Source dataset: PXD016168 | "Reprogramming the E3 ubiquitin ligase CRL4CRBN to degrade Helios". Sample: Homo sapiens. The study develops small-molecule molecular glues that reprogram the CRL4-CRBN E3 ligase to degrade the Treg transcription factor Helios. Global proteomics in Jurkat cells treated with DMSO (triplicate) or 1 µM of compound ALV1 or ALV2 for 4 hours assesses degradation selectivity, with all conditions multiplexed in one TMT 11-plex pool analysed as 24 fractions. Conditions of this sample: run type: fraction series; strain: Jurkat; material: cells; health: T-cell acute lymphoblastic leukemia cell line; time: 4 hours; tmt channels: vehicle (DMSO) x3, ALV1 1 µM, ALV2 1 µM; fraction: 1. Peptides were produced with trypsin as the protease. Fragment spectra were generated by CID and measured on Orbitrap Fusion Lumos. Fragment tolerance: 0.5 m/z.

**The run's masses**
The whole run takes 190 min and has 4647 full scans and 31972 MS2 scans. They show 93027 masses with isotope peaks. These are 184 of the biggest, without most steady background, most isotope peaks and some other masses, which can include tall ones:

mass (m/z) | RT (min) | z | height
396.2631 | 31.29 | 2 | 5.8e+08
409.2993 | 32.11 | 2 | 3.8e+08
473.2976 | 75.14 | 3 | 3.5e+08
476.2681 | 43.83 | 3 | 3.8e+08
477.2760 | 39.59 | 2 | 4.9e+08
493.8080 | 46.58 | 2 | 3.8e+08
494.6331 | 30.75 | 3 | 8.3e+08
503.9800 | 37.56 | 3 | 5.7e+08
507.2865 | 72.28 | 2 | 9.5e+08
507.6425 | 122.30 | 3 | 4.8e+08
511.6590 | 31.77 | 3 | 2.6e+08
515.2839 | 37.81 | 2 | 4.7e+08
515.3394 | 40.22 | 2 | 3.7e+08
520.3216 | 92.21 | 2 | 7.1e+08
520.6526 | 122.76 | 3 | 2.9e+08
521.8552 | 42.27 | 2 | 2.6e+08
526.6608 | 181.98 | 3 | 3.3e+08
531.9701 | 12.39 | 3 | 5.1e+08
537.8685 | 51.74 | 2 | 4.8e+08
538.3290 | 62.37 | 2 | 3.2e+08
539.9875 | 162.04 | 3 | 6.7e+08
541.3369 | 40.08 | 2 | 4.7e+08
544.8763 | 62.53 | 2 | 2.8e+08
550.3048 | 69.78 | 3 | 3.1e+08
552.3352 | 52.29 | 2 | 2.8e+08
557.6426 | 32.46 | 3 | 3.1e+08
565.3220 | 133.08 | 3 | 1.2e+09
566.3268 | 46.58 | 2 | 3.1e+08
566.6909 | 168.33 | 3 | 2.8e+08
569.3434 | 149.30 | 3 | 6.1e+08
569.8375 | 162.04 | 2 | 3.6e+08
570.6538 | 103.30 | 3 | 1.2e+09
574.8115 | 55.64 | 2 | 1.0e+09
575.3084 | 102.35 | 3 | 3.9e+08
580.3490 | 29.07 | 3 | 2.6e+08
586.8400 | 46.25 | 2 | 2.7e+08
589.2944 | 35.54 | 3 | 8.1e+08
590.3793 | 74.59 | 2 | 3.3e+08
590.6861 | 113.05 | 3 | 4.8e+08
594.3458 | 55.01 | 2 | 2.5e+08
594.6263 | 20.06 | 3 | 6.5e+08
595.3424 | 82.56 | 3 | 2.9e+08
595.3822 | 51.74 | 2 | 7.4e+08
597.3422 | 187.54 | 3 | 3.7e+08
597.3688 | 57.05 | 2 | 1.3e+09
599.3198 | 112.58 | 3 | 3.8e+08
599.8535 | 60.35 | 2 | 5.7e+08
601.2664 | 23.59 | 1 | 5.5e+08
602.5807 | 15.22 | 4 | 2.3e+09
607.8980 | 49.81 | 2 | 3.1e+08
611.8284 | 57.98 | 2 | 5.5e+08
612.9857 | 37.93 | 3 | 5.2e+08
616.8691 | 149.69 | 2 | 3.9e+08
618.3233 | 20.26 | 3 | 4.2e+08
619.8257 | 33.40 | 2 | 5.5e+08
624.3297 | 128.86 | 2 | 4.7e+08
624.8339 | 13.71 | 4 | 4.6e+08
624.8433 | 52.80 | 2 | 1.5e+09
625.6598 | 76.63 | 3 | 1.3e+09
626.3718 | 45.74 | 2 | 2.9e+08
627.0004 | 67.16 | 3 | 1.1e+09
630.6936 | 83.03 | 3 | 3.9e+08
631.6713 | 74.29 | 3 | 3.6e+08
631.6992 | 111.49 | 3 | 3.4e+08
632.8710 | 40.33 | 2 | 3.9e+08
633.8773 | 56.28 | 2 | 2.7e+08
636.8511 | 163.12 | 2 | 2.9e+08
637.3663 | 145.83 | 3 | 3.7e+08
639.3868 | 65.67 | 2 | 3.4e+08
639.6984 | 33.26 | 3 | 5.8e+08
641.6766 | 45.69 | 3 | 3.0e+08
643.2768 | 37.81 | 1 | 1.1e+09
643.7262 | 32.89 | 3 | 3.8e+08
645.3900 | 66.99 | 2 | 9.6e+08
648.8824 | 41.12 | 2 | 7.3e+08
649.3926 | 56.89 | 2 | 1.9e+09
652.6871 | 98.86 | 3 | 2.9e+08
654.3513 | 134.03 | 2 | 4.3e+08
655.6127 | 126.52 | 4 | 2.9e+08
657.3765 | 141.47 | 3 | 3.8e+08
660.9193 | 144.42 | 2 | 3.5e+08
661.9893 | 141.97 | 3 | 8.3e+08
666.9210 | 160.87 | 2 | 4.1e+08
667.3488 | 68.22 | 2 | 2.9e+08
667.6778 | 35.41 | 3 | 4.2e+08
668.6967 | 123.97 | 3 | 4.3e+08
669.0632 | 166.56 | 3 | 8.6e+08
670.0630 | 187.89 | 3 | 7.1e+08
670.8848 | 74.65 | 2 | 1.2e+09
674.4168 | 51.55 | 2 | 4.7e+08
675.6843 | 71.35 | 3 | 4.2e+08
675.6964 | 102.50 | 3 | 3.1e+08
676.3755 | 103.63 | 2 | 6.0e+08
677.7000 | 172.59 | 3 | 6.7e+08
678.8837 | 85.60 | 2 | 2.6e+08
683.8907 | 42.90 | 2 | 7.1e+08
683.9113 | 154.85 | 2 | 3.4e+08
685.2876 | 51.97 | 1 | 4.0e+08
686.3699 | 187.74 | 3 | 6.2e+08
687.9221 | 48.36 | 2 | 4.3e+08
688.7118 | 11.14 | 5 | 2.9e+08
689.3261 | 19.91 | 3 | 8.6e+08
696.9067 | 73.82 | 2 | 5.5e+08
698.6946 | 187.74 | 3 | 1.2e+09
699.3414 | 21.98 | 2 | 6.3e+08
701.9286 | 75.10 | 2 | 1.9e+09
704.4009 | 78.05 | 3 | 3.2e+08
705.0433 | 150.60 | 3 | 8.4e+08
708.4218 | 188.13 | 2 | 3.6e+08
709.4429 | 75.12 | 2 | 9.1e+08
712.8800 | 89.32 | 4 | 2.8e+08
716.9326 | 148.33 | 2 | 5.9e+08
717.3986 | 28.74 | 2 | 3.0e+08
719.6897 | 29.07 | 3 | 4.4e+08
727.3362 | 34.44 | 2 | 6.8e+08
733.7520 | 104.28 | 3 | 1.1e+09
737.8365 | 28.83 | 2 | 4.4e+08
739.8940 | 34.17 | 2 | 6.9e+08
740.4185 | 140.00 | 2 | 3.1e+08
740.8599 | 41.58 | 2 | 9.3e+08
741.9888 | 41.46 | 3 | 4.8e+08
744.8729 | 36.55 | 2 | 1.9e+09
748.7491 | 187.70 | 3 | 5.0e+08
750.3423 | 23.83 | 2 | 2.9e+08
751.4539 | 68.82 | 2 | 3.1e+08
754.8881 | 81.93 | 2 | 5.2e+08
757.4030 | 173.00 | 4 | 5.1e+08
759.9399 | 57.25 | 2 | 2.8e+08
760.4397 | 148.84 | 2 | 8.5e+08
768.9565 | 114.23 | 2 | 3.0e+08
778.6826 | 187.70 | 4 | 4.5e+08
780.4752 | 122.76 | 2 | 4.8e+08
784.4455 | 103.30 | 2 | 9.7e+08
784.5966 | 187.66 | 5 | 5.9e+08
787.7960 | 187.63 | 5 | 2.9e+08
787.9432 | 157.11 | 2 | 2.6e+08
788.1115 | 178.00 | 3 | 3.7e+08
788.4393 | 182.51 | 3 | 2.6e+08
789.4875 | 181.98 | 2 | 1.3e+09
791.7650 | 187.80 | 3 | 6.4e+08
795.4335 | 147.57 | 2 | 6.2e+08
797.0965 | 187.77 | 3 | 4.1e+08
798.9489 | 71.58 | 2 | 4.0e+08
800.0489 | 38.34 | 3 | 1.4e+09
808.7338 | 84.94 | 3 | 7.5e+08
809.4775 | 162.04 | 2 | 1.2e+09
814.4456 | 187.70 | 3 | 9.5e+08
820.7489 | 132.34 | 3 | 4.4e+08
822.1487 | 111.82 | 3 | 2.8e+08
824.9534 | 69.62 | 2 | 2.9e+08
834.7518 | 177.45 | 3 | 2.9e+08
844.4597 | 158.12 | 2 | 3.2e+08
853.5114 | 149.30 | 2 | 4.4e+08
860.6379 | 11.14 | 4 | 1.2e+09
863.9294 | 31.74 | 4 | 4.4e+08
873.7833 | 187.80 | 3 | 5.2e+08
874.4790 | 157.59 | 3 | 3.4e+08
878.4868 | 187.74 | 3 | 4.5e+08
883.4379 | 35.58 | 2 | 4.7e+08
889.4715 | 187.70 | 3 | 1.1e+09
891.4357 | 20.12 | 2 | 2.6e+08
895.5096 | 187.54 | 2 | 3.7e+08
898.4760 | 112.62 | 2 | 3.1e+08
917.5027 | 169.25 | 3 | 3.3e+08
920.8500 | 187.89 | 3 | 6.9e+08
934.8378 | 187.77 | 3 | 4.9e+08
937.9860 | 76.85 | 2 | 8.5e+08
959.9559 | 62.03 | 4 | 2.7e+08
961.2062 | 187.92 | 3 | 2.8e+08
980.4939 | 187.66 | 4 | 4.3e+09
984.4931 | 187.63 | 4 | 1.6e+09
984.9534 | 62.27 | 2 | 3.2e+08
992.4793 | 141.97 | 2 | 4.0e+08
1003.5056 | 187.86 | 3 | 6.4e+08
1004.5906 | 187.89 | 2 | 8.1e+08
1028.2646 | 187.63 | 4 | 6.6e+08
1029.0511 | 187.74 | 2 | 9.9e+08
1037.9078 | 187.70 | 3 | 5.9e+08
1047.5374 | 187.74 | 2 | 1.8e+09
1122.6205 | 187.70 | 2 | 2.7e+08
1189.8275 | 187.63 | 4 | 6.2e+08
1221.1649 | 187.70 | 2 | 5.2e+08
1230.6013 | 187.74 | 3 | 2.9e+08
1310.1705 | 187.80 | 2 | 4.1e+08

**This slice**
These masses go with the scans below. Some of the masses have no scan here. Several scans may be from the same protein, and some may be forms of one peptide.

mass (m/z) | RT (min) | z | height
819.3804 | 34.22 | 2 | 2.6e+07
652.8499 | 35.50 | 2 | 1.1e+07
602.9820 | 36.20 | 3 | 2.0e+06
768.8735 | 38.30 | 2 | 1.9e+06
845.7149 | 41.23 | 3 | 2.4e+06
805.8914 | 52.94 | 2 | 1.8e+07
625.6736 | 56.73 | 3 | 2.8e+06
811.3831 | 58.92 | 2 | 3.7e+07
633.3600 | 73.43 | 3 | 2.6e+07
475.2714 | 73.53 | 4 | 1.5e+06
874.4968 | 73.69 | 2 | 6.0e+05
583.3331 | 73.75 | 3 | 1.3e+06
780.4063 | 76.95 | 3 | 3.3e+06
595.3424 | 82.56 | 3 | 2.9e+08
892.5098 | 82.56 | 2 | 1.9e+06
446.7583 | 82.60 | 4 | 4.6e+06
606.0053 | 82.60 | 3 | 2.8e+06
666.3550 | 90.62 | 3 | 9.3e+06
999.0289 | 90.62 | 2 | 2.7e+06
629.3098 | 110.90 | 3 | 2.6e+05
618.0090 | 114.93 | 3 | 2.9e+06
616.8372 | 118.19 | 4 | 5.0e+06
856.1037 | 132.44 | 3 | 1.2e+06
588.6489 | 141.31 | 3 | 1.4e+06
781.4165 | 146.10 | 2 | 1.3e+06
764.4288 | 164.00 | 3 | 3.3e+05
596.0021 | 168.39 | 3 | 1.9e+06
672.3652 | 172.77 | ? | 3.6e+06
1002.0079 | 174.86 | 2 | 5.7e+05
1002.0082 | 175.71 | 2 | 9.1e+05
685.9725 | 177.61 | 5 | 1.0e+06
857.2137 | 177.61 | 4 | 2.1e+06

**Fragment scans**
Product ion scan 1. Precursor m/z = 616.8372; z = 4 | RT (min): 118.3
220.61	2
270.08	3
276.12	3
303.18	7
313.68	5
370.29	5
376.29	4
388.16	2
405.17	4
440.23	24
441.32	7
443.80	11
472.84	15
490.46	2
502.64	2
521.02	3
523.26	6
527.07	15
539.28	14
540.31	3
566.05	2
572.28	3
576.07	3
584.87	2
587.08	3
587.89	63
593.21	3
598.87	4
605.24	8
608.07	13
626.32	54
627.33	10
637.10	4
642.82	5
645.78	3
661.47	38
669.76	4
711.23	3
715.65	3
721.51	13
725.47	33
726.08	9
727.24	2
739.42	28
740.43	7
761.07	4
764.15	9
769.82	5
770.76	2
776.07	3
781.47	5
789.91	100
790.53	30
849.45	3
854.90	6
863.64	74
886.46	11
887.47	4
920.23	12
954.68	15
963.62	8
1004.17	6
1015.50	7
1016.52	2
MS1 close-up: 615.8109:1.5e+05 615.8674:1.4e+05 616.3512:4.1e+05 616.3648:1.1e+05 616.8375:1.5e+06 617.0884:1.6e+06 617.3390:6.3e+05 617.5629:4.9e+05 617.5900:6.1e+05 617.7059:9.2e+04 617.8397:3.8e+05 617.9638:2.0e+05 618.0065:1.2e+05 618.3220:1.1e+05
Fragment ions: 220.61: y3²⁺; 303.18: y2; 313.68: y5²⁺; 440.23: y3; 441.32: y3 13C; 443.80: y7²⁺; 472.84: b4²⁺; 523.26: b5²⁺; 539.28: y4; 540.31: y4 13C; 572.28: y9²⁺; 587.89: b6²⁺; 626.32: y5; 627.33: y5 13C; 645.78: y10²⁺; 661.47: b7²⁺; 721.51: b14³⁺ or y6-H2O; 725.47: b8²⁺; 739.42: y6; 740.43: y6 13C; 761.07: y12²⁺; 764.15: b15³⁺; 789.91: b9²⁺; 863.64: b10²⁺; 886.46: y7; 887.47: y7 13C; 920.23: b11²⁺; 954.68: b12-H2O²⁺; 963.62: b12²⁺; 1015.50: y8; 1016.52: y8 13C
Best hit: (+229.16)-LK(+229.16)EDTEFQEFLSVHQR (confident, 99%)
From: Probable RNA-binding protein 19 (RBM19, Q9Y4C8)

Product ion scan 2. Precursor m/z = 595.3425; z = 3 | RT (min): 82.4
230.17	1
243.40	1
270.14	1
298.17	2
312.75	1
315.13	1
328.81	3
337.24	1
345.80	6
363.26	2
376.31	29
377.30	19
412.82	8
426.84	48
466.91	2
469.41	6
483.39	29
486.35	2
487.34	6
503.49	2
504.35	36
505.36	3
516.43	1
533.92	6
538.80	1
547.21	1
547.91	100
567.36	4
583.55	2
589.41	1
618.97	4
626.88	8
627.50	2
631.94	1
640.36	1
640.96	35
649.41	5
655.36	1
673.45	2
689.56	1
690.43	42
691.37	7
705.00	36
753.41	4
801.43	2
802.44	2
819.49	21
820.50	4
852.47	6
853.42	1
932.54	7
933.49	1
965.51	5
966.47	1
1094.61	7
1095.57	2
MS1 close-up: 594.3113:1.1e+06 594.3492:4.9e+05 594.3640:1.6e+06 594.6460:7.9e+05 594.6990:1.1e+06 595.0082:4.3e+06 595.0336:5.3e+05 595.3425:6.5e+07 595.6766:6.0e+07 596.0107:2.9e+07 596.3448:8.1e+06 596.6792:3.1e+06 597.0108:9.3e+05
Fragment ions: 345.80: y3²⁺; 376.31: y1; 426.84: b6²⁺; 466.91: y5²⁺; 483.39: b7²⁺; 487.34: y2-NH3; 504.35: y2; 505.36: y2 13C; 547.91: b8²⁺; 567.36: b3; 640.96: b9²⁺; 673.45: y3-NH3; 690.43: y3; 691.37: y3 13C; 705.00: b10²⁺; 753.41: b5; 819.49: y4; 820.50: y4 13C; 852.47: b6; 853.42: b6 13C; 932.54: y5; 933.49: y5 13C; 965.51: b7; 966.47: b7 13C; 1094.61: b8; 1095.57: b8 13C
Best hit: (+229.16)-ISHGEVLEWQK(+229.16) (confident, 99%)
From: Serrate RNA effector molecule homolog (SRRT, Q9BXP5)

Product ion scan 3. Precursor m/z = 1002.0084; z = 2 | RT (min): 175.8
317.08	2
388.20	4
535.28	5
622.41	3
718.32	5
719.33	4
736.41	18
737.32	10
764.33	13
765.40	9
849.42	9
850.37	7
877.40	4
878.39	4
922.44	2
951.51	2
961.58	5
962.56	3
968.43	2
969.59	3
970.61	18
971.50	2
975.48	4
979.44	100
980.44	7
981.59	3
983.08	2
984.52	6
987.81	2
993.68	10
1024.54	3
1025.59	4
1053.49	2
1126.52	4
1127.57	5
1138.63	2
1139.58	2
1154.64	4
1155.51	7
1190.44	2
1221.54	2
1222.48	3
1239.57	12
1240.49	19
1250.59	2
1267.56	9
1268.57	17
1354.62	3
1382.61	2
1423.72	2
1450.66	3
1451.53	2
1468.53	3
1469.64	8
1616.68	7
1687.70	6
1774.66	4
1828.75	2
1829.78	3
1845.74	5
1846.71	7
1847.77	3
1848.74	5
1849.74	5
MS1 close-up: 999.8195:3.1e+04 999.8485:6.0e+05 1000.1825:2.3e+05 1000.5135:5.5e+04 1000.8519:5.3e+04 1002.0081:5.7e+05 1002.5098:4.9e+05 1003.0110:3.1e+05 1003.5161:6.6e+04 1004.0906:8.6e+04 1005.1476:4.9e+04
Fragment ions: 317.08: b1; 388.20: b2; 535.28: b3; 718.32: y6-H2O; 736.41: y6; 737.32: y6 13C; 764.33: b5; 765.40: b5 13C; 849.42: a6; 877.40: b6; 922.44: y8; 961.58: y9-H2O; 962.56: y9-H2O 13C; 979.44: y9; 980.44: y9 13C; 993.68: precursor-NH3²⁺; 1024.54: b7; 1126.52: y10; 1138.63: b9; 1221.54: y11-H2O; 1222.48: y11-NH3; 1239.57: y11; 1250.59: b10-NH3; 1267.56: b10; 1450.66: y13-H2O; 1451.53: y13-H2O 13C; 1468.53: y13
Best hit: (+229.16)-SAFS(+27.99)NLFGGEPLSYTR (likely, 80%) / none of these (unlikely, 20%)
From: Transferrin receptor protein 1 (TFRC, P02786), if the peptide is right

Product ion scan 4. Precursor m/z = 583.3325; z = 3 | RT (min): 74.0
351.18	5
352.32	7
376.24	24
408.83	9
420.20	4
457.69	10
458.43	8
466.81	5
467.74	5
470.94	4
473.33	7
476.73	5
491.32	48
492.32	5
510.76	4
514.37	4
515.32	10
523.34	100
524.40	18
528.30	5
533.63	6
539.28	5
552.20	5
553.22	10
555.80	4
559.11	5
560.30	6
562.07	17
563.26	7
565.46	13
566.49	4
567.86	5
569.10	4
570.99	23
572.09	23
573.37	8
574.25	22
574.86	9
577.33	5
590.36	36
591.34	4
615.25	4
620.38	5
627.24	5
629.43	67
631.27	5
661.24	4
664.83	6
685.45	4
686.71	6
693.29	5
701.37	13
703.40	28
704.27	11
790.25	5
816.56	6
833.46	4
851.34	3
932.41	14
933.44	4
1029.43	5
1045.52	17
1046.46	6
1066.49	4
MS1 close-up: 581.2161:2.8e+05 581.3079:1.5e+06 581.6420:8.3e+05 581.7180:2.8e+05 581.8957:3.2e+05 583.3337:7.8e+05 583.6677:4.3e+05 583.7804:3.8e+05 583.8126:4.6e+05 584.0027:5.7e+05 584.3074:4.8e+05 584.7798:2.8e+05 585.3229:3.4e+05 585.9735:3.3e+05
Fragment ions: 376.24: y1; 408.83: y5²⁺ or b6-NH3²⁺; 457.69: b7-H2O²⁺; 491.32: y2; 492.32: y2 13C; 523.34: b8²⁺; 570.99: b9-H2O²⁺; 573.37: y3-NH3; 590.36: y3; 591.34: y3 13C; 629.43: b10²⁺; 631.27: b4; 685.45: y4-H2O; 703.40: y4; 704.27: y4 13C; 816.56: y5; 833.46: b6; 932.41: b7; 933.44: b7 13C; 1045.52: b8; 1046.46: b8 13C
Best hit: (+229.16)-DSAQN(+0.98)SVIIVDK(+229.16) (probable, 95%)
From: Transferrin receptor protein 1 (TFRC, P02786)

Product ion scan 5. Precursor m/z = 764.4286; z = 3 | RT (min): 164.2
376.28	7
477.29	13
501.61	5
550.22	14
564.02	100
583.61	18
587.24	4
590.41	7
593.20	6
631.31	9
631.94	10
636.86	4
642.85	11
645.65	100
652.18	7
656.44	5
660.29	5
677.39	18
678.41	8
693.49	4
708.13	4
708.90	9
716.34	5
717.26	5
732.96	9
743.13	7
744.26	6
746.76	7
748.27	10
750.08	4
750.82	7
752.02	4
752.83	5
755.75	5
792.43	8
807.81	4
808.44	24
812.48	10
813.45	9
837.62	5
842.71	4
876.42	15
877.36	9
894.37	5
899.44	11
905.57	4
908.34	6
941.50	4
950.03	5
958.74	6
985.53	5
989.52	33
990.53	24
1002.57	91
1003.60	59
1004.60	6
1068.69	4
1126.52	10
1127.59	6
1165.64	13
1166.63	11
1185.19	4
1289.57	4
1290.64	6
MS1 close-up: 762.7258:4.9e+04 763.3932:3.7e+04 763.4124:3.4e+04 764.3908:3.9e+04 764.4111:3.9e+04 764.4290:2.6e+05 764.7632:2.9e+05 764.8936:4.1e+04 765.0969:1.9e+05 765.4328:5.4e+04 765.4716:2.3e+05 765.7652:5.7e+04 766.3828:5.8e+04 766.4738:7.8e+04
Fragment ions: 376.28: y1; 477.29: y2; 564.02: b8²⁺; 583.61: y8²⁺; 590.41: y3; 642.85: y9-H2O²⁺; 645.65: b9²⁺; 677.39: y4; 678.41: y4 13C; 708.90: y10²⁺; 792.43: y5; 876.42: b6; 877.36: b6 13C; 899.44: b14-H2O²⁺ or b14-NH3²⁺; 905.57: y6; 985.53: y7-NH3; 989.52: b7; 990.53: b7 13C; 1002.57: y7; 1003.60: y7 13C; 1126.52: b8; 1127.59: b8 13C; 1165.64: y8; 1166.63: y8 13C; 1289.57: b9
Best hit: (+229.16)-YGPLSELHYPIDSLTK(+229.16) (confident, 99%)
From: Probable RNA-binding protein 19 (RBM19, Q9Y4C8)

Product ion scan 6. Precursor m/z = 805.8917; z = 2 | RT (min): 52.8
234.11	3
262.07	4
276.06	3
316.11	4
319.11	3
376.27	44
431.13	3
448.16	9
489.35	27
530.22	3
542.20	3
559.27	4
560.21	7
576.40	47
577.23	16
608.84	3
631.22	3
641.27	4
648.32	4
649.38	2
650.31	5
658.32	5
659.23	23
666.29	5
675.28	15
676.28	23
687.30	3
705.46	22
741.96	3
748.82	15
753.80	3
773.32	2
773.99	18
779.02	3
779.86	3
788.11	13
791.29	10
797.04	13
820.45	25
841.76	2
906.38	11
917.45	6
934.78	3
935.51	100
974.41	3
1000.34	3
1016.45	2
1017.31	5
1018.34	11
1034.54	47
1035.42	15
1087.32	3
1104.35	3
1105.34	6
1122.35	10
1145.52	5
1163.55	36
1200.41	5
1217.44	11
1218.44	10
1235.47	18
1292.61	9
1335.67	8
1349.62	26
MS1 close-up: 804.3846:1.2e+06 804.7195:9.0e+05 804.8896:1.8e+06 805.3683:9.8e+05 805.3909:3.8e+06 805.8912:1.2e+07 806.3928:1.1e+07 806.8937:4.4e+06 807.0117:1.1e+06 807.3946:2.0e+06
Fragment ions: 234.11: a2; 262.07: b2; 319.11: b3; 376.27: y1; 431.13: b4-NH3; 448.16: b4; 489.35: y2; 560.21: b5-NH3; 576.40: y3; 577.23: b5; 648.32: a6; 658.32: b6-H2O; 659.23: b6-NH3; 675.28: y10²⁺; 676.28: b6; 705.46: y4; 748.82: y11²⁺; 773.32: b7-H2O; 791.29: b7; 797.04: precursor-H2O²⁺; 820.45: y5; 906.38: b8; 917.45: y6-H2O; 935.51: y6; 1016.45: y7-H2O; 1017.31: b9-H2O; 1018.34: b9-NH3; 1034.54: y7; 1035.42: b9; 1104.35: b10-H2O; 1105.34: b10-NH3; 1122.35: b10; 1145.52: y8-H2O; 1163.55: y8; 1217.44: b11-H2O; 1235.47: b11; 1292.61: y9; 1349.62: y10
Best hit: NFGEEVDDESLK(+229.16) (confident, 99%)
From: Polyadenylate-binding protein 4 (PABPC4, Q13310)

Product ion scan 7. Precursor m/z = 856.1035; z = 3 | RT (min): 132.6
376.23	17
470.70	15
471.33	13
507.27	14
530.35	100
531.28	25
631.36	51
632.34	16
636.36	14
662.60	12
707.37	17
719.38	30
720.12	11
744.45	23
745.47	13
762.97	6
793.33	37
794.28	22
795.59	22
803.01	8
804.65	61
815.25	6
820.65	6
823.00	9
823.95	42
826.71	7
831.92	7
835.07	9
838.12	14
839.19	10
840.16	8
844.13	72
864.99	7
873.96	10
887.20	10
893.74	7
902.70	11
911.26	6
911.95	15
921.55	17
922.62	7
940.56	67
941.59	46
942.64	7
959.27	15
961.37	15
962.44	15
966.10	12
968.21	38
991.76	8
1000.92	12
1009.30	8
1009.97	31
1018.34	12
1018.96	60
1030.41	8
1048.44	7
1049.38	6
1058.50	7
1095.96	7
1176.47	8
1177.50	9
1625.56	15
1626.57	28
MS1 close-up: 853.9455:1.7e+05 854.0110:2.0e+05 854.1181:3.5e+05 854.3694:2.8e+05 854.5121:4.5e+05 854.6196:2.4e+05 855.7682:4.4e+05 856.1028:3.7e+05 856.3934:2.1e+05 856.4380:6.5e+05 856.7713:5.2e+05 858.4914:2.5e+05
Fragment ions: -
Best hit: none found

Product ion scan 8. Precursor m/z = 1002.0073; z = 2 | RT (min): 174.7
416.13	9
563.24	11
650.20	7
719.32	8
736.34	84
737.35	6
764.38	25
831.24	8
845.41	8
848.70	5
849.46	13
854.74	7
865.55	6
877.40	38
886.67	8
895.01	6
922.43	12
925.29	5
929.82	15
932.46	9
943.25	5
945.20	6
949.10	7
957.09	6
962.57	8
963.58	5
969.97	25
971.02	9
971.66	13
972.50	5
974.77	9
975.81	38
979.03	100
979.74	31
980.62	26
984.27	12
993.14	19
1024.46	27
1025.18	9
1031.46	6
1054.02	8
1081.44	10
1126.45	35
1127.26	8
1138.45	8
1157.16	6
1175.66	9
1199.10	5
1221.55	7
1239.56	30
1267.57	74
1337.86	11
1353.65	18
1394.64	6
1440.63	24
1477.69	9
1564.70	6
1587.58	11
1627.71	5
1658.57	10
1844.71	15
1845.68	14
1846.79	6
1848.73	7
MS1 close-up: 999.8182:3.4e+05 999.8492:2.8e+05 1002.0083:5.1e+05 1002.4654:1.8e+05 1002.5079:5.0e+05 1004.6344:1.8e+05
Fragment ions: 416.13: b2; 563.24: b3; 650.20: b4; 719.32: y6-NH3; 736.34: y6; 737.35: y6 13C; 764.38: b5; 849.46: a6; 865.55: y7; 877.40: b6; 922.43: y8; 993.14: precursor-H2O²⁺; 1024.46: b7; 1081.44: b8; 1126.45: y10; 1127.26: y10 13C; 1138.45: b9; 1221.55: y11-H2O; 1239.56: y11; 1267.57: b10; 1353.65: y12; 1440.63: y13; 1477.69: b12; 1564.70: b13; 1587.58: y14
Best hit: (+229.16)-S(+27.99)AFSNLFGGEPLSYTR (probable, 90%)
From: Transferrin receptor protein 1 (TFRC, P02786)

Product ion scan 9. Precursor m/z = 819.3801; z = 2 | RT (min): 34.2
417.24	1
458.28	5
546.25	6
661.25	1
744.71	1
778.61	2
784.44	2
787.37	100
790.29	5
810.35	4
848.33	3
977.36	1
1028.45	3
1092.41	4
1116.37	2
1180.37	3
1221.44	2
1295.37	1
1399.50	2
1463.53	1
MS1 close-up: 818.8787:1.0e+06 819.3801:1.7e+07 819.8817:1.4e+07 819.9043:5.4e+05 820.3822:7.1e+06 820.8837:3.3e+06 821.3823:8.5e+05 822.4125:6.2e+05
Fragment ions: 417.24: y3; 458.28: b2; 546.25: y4; 661.25: y5; 790.29: y6; 810.35: precursor-H2O²⁺; 848.33: b5; 977.36: b6; 1092.41: b7; 1180.37: y9; 1221.44: b8; 1463.53: b10
Best hit: (+229.16)-LDQM(+15.99)DEDELER (confident, 99%)
From: Thioredoxin domain-containing protein 9 (TXNDC9, O14530)

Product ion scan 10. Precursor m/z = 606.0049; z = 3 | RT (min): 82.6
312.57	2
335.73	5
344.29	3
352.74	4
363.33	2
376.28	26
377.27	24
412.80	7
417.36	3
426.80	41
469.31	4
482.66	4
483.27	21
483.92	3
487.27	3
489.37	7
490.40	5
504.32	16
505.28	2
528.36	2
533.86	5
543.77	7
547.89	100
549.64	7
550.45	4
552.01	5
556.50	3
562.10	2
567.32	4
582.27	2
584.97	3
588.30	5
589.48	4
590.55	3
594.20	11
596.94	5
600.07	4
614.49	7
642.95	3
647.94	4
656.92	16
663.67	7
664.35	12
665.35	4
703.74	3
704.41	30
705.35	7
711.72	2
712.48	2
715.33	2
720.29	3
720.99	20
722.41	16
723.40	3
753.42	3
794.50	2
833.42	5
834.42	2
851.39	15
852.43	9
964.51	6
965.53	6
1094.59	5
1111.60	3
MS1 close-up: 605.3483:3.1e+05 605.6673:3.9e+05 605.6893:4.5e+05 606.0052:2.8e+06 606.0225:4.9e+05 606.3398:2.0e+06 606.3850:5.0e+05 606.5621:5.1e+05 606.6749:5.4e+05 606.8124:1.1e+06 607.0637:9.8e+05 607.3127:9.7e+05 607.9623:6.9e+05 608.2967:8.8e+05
Relative to scan 2, this peptide measures about 31.99 Da heavier. Recurring here: scan 2's b3, b5, b6²⁺, b8, b8²⁺, y1 and y2. Moved by the same mass, divided by the ion's charge: scan 2's b9²⁺ to 656.92, b10²⁺ to 720.99, y3 to 722.41, y4 to 851.39, y5 to 964.51.
Fragment ions: 376.28: y1; 426.80: b6²⁺; 483.27: b7²⁺ or y5²⁺; 487.27: y2-NH3; 504.32: y2; 505.28: y2 13C; 547.89: b8²⁺; 567.32: b3; 596.94: y7²⁺; 656.92: b9²⁺; 704.41: y3-H2O; 720.99: b10²⁺; 722.41: y3; 723.40: y3 13C; 753.42: b5; 833.42: y4-H2O; 851.39: y4; 964.51: y5; 1094.59: b8
Best hit: (+229.16)-ISHGEVLEW(+31.99)QK(+229.16) (probable, 90%)
From: Serrate RNA effector molecule homolog (SRRT, Q9BXP5)

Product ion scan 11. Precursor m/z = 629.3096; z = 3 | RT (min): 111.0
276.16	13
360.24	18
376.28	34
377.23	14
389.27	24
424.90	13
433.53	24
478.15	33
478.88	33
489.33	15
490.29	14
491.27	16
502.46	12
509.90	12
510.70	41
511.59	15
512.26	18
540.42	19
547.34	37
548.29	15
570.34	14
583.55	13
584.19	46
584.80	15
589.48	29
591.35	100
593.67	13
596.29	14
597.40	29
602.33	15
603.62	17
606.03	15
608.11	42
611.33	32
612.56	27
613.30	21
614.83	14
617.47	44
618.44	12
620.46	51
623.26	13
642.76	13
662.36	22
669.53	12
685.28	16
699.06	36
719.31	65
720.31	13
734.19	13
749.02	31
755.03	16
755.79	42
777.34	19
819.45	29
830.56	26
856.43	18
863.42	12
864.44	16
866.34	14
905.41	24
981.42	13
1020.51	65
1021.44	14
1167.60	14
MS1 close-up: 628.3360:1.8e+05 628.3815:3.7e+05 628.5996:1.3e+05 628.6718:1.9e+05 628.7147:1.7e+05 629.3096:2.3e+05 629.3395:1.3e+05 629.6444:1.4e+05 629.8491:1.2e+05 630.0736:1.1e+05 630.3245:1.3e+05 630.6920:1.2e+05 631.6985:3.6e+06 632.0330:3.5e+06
Fragment ions: 276.16: y2; 360.24: y6²⁺; 389.27: y3; 491.27: y8²⁺; 510.70: b7²⁺; 547.34: b3; 548.29: b3 13C; 584.19: b8²⁺; 591.35: y5; 623.26: precursor-H2O³⁺; 662.36: b4; 719.31: y6; 720.31: y6 13C; 755.79: y13²⁺; 777.34: b5; 856.43: b13²⁺; 866.34: y7; 905.41: b6; 981.42: y8; 1020.51: b7; 1021.44: b7 13C; 1167.60: b8
Best hit: (+229.16)-FGIDDQDFQN(+0.98)SLTR (likely, 80%) / none of these (unlikely, 20%)
From: Phosphatidylinositol 5-phosphate 4-kinase type-2 alpha (PIP4K2A, P48426), if the peptide is right

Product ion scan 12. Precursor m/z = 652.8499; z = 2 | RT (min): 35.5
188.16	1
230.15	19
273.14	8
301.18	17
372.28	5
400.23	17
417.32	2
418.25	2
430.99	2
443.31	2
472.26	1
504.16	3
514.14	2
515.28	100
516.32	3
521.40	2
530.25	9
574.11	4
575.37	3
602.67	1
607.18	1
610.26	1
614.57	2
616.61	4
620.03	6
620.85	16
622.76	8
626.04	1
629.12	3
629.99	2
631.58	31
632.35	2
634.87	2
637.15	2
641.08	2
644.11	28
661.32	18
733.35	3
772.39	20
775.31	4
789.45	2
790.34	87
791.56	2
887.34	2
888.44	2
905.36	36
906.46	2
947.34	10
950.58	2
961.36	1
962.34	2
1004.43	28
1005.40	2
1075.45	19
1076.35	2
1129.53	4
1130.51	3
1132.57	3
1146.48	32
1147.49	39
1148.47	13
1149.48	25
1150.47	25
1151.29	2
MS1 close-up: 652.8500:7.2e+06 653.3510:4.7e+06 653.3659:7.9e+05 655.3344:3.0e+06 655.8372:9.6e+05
Fragment ions: -
Best hit: no peptide assigned

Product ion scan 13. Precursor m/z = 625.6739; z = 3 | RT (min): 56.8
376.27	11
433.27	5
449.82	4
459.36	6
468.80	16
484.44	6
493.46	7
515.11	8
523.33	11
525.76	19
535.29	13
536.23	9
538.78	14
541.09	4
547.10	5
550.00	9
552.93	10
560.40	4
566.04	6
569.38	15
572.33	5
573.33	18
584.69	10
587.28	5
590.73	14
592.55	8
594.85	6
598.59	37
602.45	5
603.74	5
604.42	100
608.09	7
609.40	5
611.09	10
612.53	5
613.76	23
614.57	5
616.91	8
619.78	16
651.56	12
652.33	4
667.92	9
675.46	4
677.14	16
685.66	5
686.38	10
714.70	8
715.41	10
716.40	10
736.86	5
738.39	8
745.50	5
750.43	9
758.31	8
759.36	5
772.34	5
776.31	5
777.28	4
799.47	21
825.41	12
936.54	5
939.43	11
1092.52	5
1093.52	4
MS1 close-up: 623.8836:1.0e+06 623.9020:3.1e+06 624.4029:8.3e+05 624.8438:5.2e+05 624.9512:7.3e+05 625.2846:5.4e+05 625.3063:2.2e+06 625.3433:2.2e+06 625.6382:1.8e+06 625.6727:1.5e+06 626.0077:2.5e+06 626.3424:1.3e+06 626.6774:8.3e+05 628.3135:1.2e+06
Fragment ions: 376.27: y1; 468.80: b6²⁺; 523.33: y2; 525.76: b7²⁺; 538.78: y7²⁺; 569.38: b8²⁺; 573.33: b3; 619.78: precursor-H2O³⁺; 667.92: b10-H2O²⁺; 677.14: b10²⁺; 686.38: b4; 738.39: y4; 750.43: b11²⁺; 799.47: b5; 825.41: y5; 936.54: b6; 939.43: y6
Best hit: (+229.16)-DLDILHNSSQM(+15.99)K(+229.16) (confident, 99%)
From: Centromere protein Q (CENPQ, Q7L2Z9)

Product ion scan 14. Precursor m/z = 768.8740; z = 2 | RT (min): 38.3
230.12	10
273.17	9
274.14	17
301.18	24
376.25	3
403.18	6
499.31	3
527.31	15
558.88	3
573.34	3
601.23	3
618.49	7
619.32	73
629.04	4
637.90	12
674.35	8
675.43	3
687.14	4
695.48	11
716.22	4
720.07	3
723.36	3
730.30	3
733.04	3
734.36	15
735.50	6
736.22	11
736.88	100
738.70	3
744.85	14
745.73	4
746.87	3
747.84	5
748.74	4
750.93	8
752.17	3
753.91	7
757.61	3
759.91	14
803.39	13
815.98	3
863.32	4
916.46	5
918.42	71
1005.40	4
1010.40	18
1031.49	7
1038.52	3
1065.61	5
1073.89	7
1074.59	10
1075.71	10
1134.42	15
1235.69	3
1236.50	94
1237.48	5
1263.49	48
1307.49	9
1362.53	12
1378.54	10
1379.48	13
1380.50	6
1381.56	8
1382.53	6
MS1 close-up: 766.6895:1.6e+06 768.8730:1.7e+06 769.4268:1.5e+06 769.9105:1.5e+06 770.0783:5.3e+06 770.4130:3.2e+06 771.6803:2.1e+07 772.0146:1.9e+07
Fragment ions: 273.17: a1; 274.14: y2; 301.18: b1; 403.18: y3; 499.31: a3; 527.31: b3; 601.23: y5-H2O; 619.32: y5; 674.35: b4; 675.43: b4 13C; 716.22: y6-H2O; 734.36: y6; 735.50: y6 13C; 759.91: precursor-H2O²⁺; 803.39: b5; 863.32: y7; 918.42: b6; 1005.40: b7; 1010.40: y8; 1134.42: b8; 1236.50: y10; 1237.48: y10 13C; 1263.49: b9; 1362.53: b10
Best hit: (+229.16)-APEFEDSEEVR (confident, 99%)
From: Twinkle mtDNA helicase (TWNK, Q96RR1)

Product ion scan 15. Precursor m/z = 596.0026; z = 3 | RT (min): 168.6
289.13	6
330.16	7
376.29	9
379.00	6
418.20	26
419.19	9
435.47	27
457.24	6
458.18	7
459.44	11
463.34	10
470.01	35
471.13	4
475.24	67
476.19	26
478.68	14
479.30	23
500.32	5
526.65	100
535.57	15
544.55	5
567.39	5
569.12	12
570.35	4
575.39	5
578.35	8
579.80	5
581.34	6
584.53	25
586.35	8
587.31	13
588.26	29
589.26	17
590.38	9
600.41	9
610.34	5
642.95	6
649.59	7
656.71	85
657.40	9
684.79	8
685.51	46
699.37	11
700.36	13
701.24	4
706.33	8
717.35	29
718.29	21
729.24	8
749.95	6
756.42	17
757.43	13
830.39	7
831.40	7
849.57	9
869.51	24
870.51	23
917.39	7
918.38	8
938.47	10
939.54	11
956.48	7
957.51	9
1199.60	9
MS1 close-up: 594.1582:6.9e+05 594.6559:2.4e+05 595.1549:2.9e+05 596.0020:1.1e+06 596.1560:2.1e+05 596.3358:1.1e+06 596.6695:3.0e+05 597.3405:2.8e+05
Fragment ions: 289.13: y2; 418.20: y3; 419.19: y3 13C; 435.47: b7²⁺; 457.24: y4-H2O; 459.44: y8²⁺; 470.01: b8-H2O²⁺; 475.24: y4; 476.19: y4 13C; 478.68: b8²⁺; 526.65: b9-H2O²⁺; 544.55: y10²⁺; 586.35: b4; 588.26: y5; 656.71: b11²⁺; 684.79: b12²⁺; 699.37: b5; 700.36: y6-NH3; 701.24: y6-NH3 13C; 717.35: y6; 756.42: b6; 830.39: y7; 869.51: b7; 917.39: y8; 956.48: b8
Best hit: (+229.16)-LDGALGLSLEIGENR (confident, 99%)
From: PIH1 domain-containing protein 1 (PIH1D1, Q9NWS0)

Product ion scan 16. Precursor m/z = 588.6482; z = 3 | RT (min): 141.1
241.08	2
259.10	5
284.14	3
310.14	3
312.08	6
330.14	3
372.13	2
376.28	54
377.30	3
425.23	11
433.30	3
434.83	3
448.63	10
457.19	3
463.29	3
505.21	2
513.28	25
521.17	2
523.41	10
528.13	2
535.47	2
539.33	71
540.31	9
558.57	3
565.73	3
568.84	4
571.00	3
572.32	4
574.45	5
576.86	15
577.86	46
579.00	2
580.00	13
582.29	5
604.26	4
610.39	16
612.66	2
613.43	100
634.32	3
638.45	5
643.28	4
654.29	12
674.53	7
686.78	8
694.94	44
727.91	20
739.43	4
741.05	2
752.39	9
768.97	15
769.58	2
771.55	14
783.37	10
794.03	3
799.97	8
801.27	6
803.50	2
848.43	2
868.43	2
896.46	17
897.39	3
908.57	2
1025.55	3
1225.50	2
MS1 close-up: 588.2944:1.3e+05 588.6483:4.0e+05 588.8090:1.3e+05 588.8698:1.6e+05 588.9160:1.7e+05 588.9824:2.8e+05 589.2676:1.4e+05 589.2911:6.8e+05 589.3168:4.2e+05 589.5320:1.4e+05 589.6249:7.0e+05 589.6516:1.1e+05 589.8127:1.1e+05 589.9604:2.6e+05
Fragment ions: 376.28: y1; 377.30: y1 13C; 434.83: y5²⁺; 448.63: b6²⁺; 513.28: b7²⁺; 539.33: y2; 540.31: y2 13C; 568.84: b8-H2O²⁺; 577.86: b8²⁺; 604.26: b9-H2O²⁺; 610.39: y3; 613.43: b9²⁺; 694.94: b10²⁺; 739.43: y4; 783.37: b5; 868.43: y5; 896.46: b6; 897.39: b6 13C; 1025.55: b7; 1225.50: b9
Best hit: (+229.16)-SMSTFIEEAYK(+229.16) (confident, 99%)
From: Centromere protein Q (CENPQ, Q7L2Z9)

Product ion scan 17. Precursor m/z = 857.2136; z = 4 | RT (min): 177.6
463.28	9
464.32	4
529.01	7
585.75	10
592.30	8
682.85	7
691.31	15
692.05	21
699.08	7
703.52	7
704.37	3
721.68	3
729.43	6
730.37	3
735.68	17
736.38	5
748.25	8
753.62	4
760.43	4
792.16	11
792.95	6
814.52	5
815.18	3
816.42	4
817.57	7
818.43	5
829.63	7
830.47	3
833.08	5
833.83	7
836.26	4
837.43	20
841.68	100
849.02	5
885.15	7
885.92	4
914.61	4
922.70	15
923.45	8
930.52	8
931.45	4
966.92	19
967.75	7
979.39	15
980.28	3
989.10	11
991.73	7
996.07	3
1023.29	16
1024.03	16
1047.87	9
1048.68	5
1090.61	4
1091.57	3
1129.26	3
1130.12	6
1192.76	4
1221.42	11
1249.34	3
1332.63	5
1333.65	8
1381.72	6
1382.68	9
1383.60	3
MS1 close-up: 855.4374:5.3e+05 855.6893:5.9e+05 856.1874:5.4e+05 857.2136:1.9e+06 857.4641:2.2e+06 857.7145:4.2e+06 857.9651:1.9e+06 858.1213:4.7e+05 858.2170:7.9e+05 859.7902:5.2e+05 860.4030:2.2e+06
Fragment ions: 463.28: y2; 464.32: y2 13C; 592.30: y3; 691.31: y10²⁺; 703.52: b5; 704.37: b5 13C; 729.43: y4; 730.37: y4 13C; 735.68: b11²⁺; 792.16: b12²⁺; 816.42: y5; 885.15: b14²⁺; 922.70: y14²⁺; 930.52: y6; 931.45: y6 13C; 966.92: b15²⁺; 979.39: y15²⁺; 1023.29: b16²⁺; 1047.87: y16²⁺; 1129.26: y17²⁺; 1332.63: b10; 1381.72: y10
Best hit: (+229.16)-LVM(+15.99)GGPQQLYHLDAYIPLQINSHESK(+229.16) (confident, 99%)
From: PIH1 domain-containing protein 1 (PIH1D1, Q9NWS0)

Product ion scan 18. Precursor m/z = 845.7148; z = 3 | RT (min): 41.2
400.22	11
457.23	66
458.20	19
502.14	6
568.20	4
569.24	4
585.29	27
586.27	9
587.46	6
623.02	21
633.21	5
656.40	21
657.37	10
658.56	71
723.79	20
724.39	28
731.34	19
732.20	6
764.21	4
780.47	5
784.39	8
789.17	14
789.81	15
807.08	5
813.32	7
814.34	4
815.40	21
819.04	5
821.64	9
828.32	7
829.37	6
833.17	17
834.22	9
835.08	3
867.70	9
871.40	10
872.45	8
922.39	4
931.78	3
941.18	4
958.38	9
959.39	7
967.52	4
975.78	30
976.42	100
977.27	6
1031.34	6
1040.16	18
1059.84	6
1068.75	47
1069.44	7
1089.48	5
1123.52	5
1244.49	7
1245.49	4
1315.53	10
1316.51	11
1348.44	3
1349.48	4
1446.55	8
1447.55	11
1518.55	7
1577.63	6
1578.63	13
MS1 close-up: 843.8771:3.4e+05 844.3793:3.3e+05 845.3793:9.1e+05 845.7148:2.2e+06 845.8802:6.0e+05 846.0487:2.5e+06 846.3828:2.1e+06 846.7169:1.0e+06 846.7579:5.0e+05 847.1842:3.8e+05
Fragment ions: 400.22: y3; 457.23: y4; 458.20: y4 13C; 568.20: y5-NH3; 585.29: y5; 586.27: y5 13C; 656.40: y6; 657.37: y6 13C; 658.56: b10²⁺; 723.79: b11²⁺; 731.34: b4; 732.20: b4 13C; 780.47: b12-H2O²⁺; 784.39: y7; 789.81: b12²⁺; 828.32: b5; 833.17: b13²⁺; 871.40: y8; 958.38: y9; 959.39: y9 13C; 975.78: b16²⁺; 1040.16: b17²⁺; 1068.75: b18²⁺; 1244.49: b9; 1245.49: b9 13C; 1315.53: b10; 1446.55: b11; 1577.63: b12
Best hit: (+229.16)-QDEEPSEEAAMMSSQAQGPQR (confident, 99%)
From: PHD finger protein 12 (PHF12, Q96QT6)

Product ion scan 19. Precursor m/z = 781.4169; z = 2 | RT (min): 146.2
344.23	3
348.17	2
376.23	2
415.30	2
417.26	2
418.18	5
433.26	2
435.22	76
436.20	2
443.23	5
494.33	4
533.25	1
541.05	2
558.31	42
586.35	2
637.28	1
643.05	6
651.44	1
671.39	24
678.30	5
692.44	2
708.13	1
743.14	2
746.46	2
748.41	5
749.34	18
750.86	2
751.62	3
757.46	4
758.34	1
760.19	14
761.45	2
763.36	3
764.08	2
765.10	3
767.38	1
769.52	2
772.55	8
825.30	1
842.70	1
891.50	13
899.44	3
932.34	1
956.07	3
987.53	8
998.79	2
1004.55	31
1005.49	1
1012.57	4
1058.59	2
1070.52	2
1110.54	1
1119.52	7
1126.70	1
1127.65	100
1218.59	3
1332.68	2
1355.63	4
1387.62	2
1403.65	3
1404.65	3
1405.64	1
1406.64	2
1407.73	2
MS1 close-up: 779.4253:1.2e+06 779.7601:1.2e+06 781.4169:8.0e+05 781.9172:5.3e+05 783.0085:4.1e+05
Fragment ions: 344.23: b1; 417.26: y3-H2O; 418.18: y3-NH3; 435.22: y3; 436.20: y3 13C; 443.23: b2; 558.31: b3; 671.39: b4; 772.55: precursor-H2O²⁺; 891.50: y7; 899.44: b6; 987.53: y8-NH3; 1004.55: y8; 1005.49: y8 13C; 1012.57: b7; 1119.52: y9; 1127.65: b8; 1218.59: y10
Best hit: (+229.16)-NVDIPMLDPYR (confident, 99%)
From: A-kinase anchor protein 17A (AKAP17A, Q02040)

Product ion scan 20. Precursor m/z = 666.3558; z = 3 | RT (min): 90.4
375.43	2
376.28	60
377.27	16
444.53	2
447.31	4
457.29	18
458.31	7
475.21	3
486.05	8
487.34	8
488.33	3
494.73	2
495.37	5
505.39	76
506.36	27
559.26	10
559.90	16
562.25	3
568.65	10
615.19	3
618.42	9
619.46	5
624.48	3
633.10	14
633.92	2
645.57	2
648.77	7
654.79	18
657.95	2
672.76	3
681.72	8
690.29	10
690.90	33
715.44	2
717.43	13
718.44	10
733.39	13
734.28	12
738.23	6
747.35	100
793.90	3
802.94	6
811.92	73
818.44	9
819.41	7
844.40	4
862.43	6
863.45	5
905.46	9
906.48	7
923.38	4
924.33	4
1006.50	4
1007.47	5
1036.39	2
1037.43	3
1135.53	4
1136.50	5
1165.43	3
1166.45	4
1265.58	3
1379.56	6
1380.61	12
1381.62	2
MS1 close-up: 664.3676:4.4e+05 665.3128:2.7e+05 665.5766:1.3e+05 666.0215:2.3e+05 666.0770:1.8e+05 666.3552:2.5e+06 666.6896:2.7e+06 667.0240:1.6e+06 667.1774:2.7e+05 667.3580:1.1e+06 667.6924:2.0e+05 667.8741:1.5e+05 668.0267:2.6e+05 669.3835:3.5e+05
Fragment ions: 376.28: y1; 377.27: y1 13C; 457.29: b2; 458.31: b2 13C; 487.34: y2-H2O or y6-H2O²⁺; 494.73: b7-H2O²⁺; 505.39: y2; 506.36: y2 13C; 559.26: b8-H2O²⁺; 568.65: b8²⁺; 618.42: y3; 619.46: y3 13C; 633.10: b9²⁺; 690.29: b10²⁺; 715.44: y4-H2O; 717.43: b4; 733.39: y4; 747.35: b11²⁺; 818.44: b5; 844.40: y5-H2O; 862.43: y5; 905.46: b6; 1006.50: b7; 1135.53: b8; 1379.56: b10
Best hit: (+229.16)-NLPYTSTEEDLEK(+229.16) (confident, 99%)
From: Probable RNA-binding protein 19 (RBM19, Q9Y4C8)

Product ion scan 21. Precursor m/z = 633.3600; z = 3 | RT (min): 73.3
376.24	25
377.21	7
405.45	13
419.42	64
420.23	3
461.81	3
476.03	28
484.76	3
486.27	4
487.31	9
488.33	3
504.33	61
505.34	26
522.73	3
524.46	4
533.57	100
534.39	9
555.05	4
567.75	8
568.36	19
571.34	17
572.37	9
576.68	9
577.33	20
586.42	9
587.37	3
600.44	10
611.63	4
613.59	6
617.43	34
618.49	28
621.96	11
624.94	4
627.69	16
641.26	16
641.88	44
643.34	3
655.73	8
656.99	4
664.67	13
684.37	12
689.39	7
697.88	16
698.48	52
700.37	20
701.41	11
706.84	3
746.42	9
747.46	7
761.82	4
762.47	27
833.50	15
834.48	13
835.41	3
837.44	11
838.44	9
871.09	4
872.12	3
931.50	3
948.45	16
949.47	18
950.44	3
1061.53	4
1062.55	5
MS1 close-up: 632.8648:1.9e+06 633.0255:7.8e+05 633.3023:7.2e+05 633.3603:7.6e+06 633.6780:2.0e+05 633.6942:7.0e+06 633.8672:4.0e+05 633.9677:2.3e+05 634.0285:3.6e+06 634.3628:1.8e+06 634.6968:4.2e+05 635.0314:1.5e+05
Fragment ions: 376.24: y1; 377.21: y1 13C; 419.42: b5²⁺; 476.03: b6²⁺; 487.31: y2-NH3; 488.33: y2-NH3 13C; 504.33: y2; 505.34: y2 13C; 533.57: b7²⁺; 567.75: b8-H2O²⁺; 571.34: b3; 576.68: b8²⁺; 617.43: y3; 641.26: b9²⁺; 664.67: y9²⁺; 697.88: b10²⁺; 700.37: b4; 701.41: b4 13C; 746.42: y4; 761.82: b11²⁺; 833.50: y5; 837.44: b5; 931.50: y6-NH3; 948.45: y6; 1061.53: y7
Best hit: (+229.16)-LVEEHLDSEIQK(+229.16) (confident, 99%)
From: Thioredoxin domain-containing protein 9 (TXNDC9, O14530)

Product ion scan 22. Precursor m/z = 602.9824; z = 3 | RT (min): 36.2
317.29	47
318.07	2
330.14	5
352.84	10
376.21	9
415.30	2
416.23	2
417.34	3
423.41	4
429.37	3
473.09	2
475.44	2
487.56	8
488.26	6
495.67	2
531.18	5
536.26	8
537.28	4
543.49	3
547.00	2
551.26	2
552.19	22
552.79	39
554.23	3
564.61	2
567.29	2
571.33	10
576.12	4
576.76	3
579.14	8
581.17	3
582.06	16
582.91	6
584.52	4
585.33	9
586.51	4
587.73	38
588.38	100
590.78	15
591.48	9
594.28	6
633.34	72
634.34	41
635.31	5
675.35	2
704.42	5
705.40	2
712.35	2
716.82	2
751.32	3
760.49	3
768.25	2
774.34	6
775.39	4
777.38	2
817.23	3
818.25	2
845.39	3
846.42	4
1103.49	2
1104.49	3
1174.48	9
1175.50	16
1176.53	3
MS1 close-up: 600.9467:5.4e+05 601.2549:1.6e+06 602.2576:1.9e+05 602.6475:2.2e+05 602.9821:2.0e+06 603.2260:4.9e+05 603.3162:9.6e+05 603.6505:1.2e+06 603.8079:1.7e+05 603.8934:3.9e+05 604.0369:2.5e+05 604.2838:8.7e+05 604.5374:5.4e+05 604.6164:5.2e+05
Fragment ions: 317.29: b1 or y3²⁺; 352.84: y4²⁺; 376.21: y1; 531.18: b3; 536.26: y2; 537.28: y2 13C; 552.19: b9²⁺; 571.33: b4-NH3; 587.73: b10²⁺; 633.34: y3; 675.35: b5; 704.42: y4; 705.40: y4 13C; 774.34: b6; 845.39: b7; 1103.49: b9; 1174.48: b10
Best hit: (+229.16)-SVN(+0.98)GSVAEEAPC(+57.02)K(+229.16) (likely, 65%) / none of these (unlikely, 35%)
From: A-kinase anchor protein 17A (AKAP17A, Q02040), if the peptide is right

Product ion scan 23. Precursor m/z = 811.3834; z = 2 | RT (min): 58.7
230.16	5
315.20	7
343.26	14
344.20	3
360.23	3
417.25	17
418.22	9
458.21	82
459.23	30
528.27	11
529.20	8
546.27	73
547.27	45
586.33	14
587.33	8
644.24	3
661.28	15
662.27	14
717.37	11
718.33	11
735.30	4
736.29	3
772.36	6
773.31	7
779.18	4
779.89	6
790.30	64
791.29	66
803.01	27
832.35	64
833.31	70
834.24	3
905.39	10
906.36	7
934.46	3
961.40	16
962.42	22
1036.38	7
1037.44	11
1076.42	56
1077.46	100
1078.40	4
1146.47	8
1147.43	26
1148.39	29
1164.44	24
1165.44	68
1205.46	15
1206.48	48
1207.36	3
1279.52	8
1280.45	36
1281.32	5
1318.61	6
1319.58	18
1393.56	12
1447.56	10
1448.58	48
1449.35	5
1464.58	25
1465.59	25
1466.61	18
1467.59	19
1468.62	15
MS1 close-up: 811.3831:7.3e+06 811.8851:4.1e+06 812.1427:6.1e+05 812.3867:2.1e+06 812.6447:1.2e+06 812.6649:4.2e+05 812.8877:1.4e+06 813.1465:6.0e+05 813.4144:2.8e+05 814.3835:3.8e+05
Against scan 9, the neutral mass is about 15.99 Da lighter. The peaks in common include that scan's b2, y3, y4, y5 and y6. Moved by the same mass: scan 9's b5 to 832.35, b6 to 961.40, b7 to 1076.42, b8 to 1205.46, b10 to 1447.56.
Fragment ions: 315.20: a1; 343.26: b1; 417.25: y3; 458.21: b2; 459.23: b2 13C; 528.27: y4-H2O; 546.27: y4; 586.33: b3; 644.24: y5-NH3; 661.28: y5; 717.37: b4; 772.36: y6-H2O; 773.31: y6-NH3; 790.30: y6; 832.35: b5; 905.39: y7; 906.36: y7 13C; 961.40: b6; 1036.38: y8; 1076.42: b7; 1146.47: y9-H2O; 1147.43: y9-NH3; 1164.44: y9; 1205.46: b8; 1279.52: y10; 1318.61: b9; 1447.56: b10
Best hit: (+229.16)-LDQMDEDELER (confident, 99%)
From: Thioredoxin domain-containing protein 9 (TXNDC9, O14530)

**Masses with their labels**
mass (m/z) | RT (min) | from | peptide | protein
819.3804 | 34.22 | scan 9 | (+229.16)-LDQM(+15.99)DEDELER | TXNDC9
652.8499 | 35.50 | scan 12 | unassigned | -
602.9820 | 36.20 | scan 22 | (+229.16)-SVN(+0.98)GSVAEEAPC(+57.02)K(+229.16) (uncertain) | AKAP17A, if the peptide is right
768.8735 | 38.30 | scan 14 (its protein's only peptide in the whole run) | (+229.16)-APEFEDSEEVR | TWNK (rests on one peptide)
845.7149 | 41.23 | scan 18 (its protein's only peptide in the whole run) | (+229.16)-QDEEPSEEAAMMSSQAQGPQR | PHF12 (rests on one peptide)
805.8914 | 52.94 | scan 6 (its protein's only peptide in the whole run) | NFGEEVDDESLK(+229.16) | PABPC4 (rests on one peptide)
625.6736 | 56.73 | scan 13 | (+229.16)-DLDILHNSSQM(+15.99)K(+229.16) | CENPQ
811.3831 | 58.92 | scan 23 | (+229.16)-LDQMDEDELER | TXNDC9
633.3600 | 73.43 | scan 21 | (+229.16)-LVEEHLDSEIQK(+229.16) | TXNDC9
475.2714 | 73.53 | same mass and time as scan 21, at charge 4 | (+229.16)-LVEEHLDSEIQK(+229.16) | TXNDC9
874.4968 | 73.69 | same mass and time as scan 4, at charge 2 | (+229.16)-DSAQN(+0.98)SVIIVDK(+229.16) | TFRC
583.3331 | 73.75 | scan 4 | (+229.16)-DSAQN(+0.98)SVIIVDK(+229.16) | TFRC
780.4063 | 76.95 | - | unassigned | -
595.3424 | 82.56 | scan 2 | (+229.16)-ISHGEVLEWQK(+229.16) | SRRT
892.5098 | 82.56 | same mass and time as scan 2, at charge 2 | (+229.16)-ISHGEVLEWQK(+229.16) | SRRT
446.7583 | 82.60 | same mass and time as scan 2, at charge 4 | (+229.16)-ISHGEVLEWQK(+229.16) | SRRT
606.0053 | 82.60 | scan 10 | (+229.16)-ISHGEVLEW(+31.99)QK(+229.16) | SRRT
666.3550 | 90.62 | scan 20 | (+229.16)-NLPYTSTEEDLEK(+229.16) | RBM19
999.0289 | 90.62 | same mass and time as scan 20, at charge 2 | (+229.16)-NLPYTSTEEDLEK(+229.16) | RBM19
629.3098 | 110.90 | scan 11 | (+229.16)-FGIDDQDFQN(+0.98)SLTR (uncertain) | PIP4K2A, if the peptide is right
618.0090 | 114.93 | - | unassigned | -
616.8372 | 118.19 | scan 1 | (+229.16)-LK(+229.16)EDTEFQEFLSVHQR | RBM19
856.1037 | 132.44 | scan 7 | unassigned | -
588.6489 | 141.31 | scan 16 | (+229.16)-SMSTFIEEAYK(+229.16) | CENPQ
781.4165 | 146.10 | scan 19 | (+229.16)-NVDIPMLDPYR | AKAP17A
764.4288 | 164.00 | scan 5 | (+229.16)-YGPLSELHYPIDSLTK(+229.16) | RBM19
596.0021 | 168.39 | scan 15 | (+229.16)-LDGALGLSLEIGENR | PIH1D1
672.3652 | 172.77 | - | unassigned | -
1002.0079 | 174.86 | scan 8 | (+229.16)-S(+27.99)AFSNLFGGEPLSYTR | TFRC
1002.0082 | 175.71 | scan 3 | (+229.16)-SAFS(+27.99)NLFGGEPLSYTR (uncertain) | TFRC, if the peptide is right
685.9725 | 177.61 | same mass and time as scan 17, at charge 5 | (+229.16)-LVM(+15.99)GGPQQLYHLDAYIPLQINSHESK(+229.16) | PIH1D1
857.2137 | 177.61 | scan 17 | (+229.16)-LVM(+15.99)GGPQQLYHLDAYIPLQINSHESK(+229.16) | PIH1D1

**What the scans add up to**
- Scans 1, 5 and 20: 3 peptides of Probable RNA-binding protein 19 (RBM19, Q9Y4C8). These scans cover residues 127-142, 408-420 and 425-440 of its 960 residues.
- Scans 4 and 8: 2 peptides of Transferrin receptor protein 1 (TFRC, P02786). These scans cover residues 7-22 and 194-205 of its 760 residues. Scan 3 may belong here too.
- Scans 9, 21 and 23: 2 peptides of Thioredoxin domain-containing protein 9 (TXNDC9, O14530). These scans cover residues 24-46 of its 226 residues.
- Scans 13 and 16: 2 peptides of Centromere protein Q (CENPQ, Q7L2Z9). These scans cover residues 241-263 of its 268 residues.
- Scans 15 and 17: 2 peptides of PIH1 domain-containing protein 1 (PIH1D1, Q9NWS0). These scans cover residues 229-269 of its 290 residues.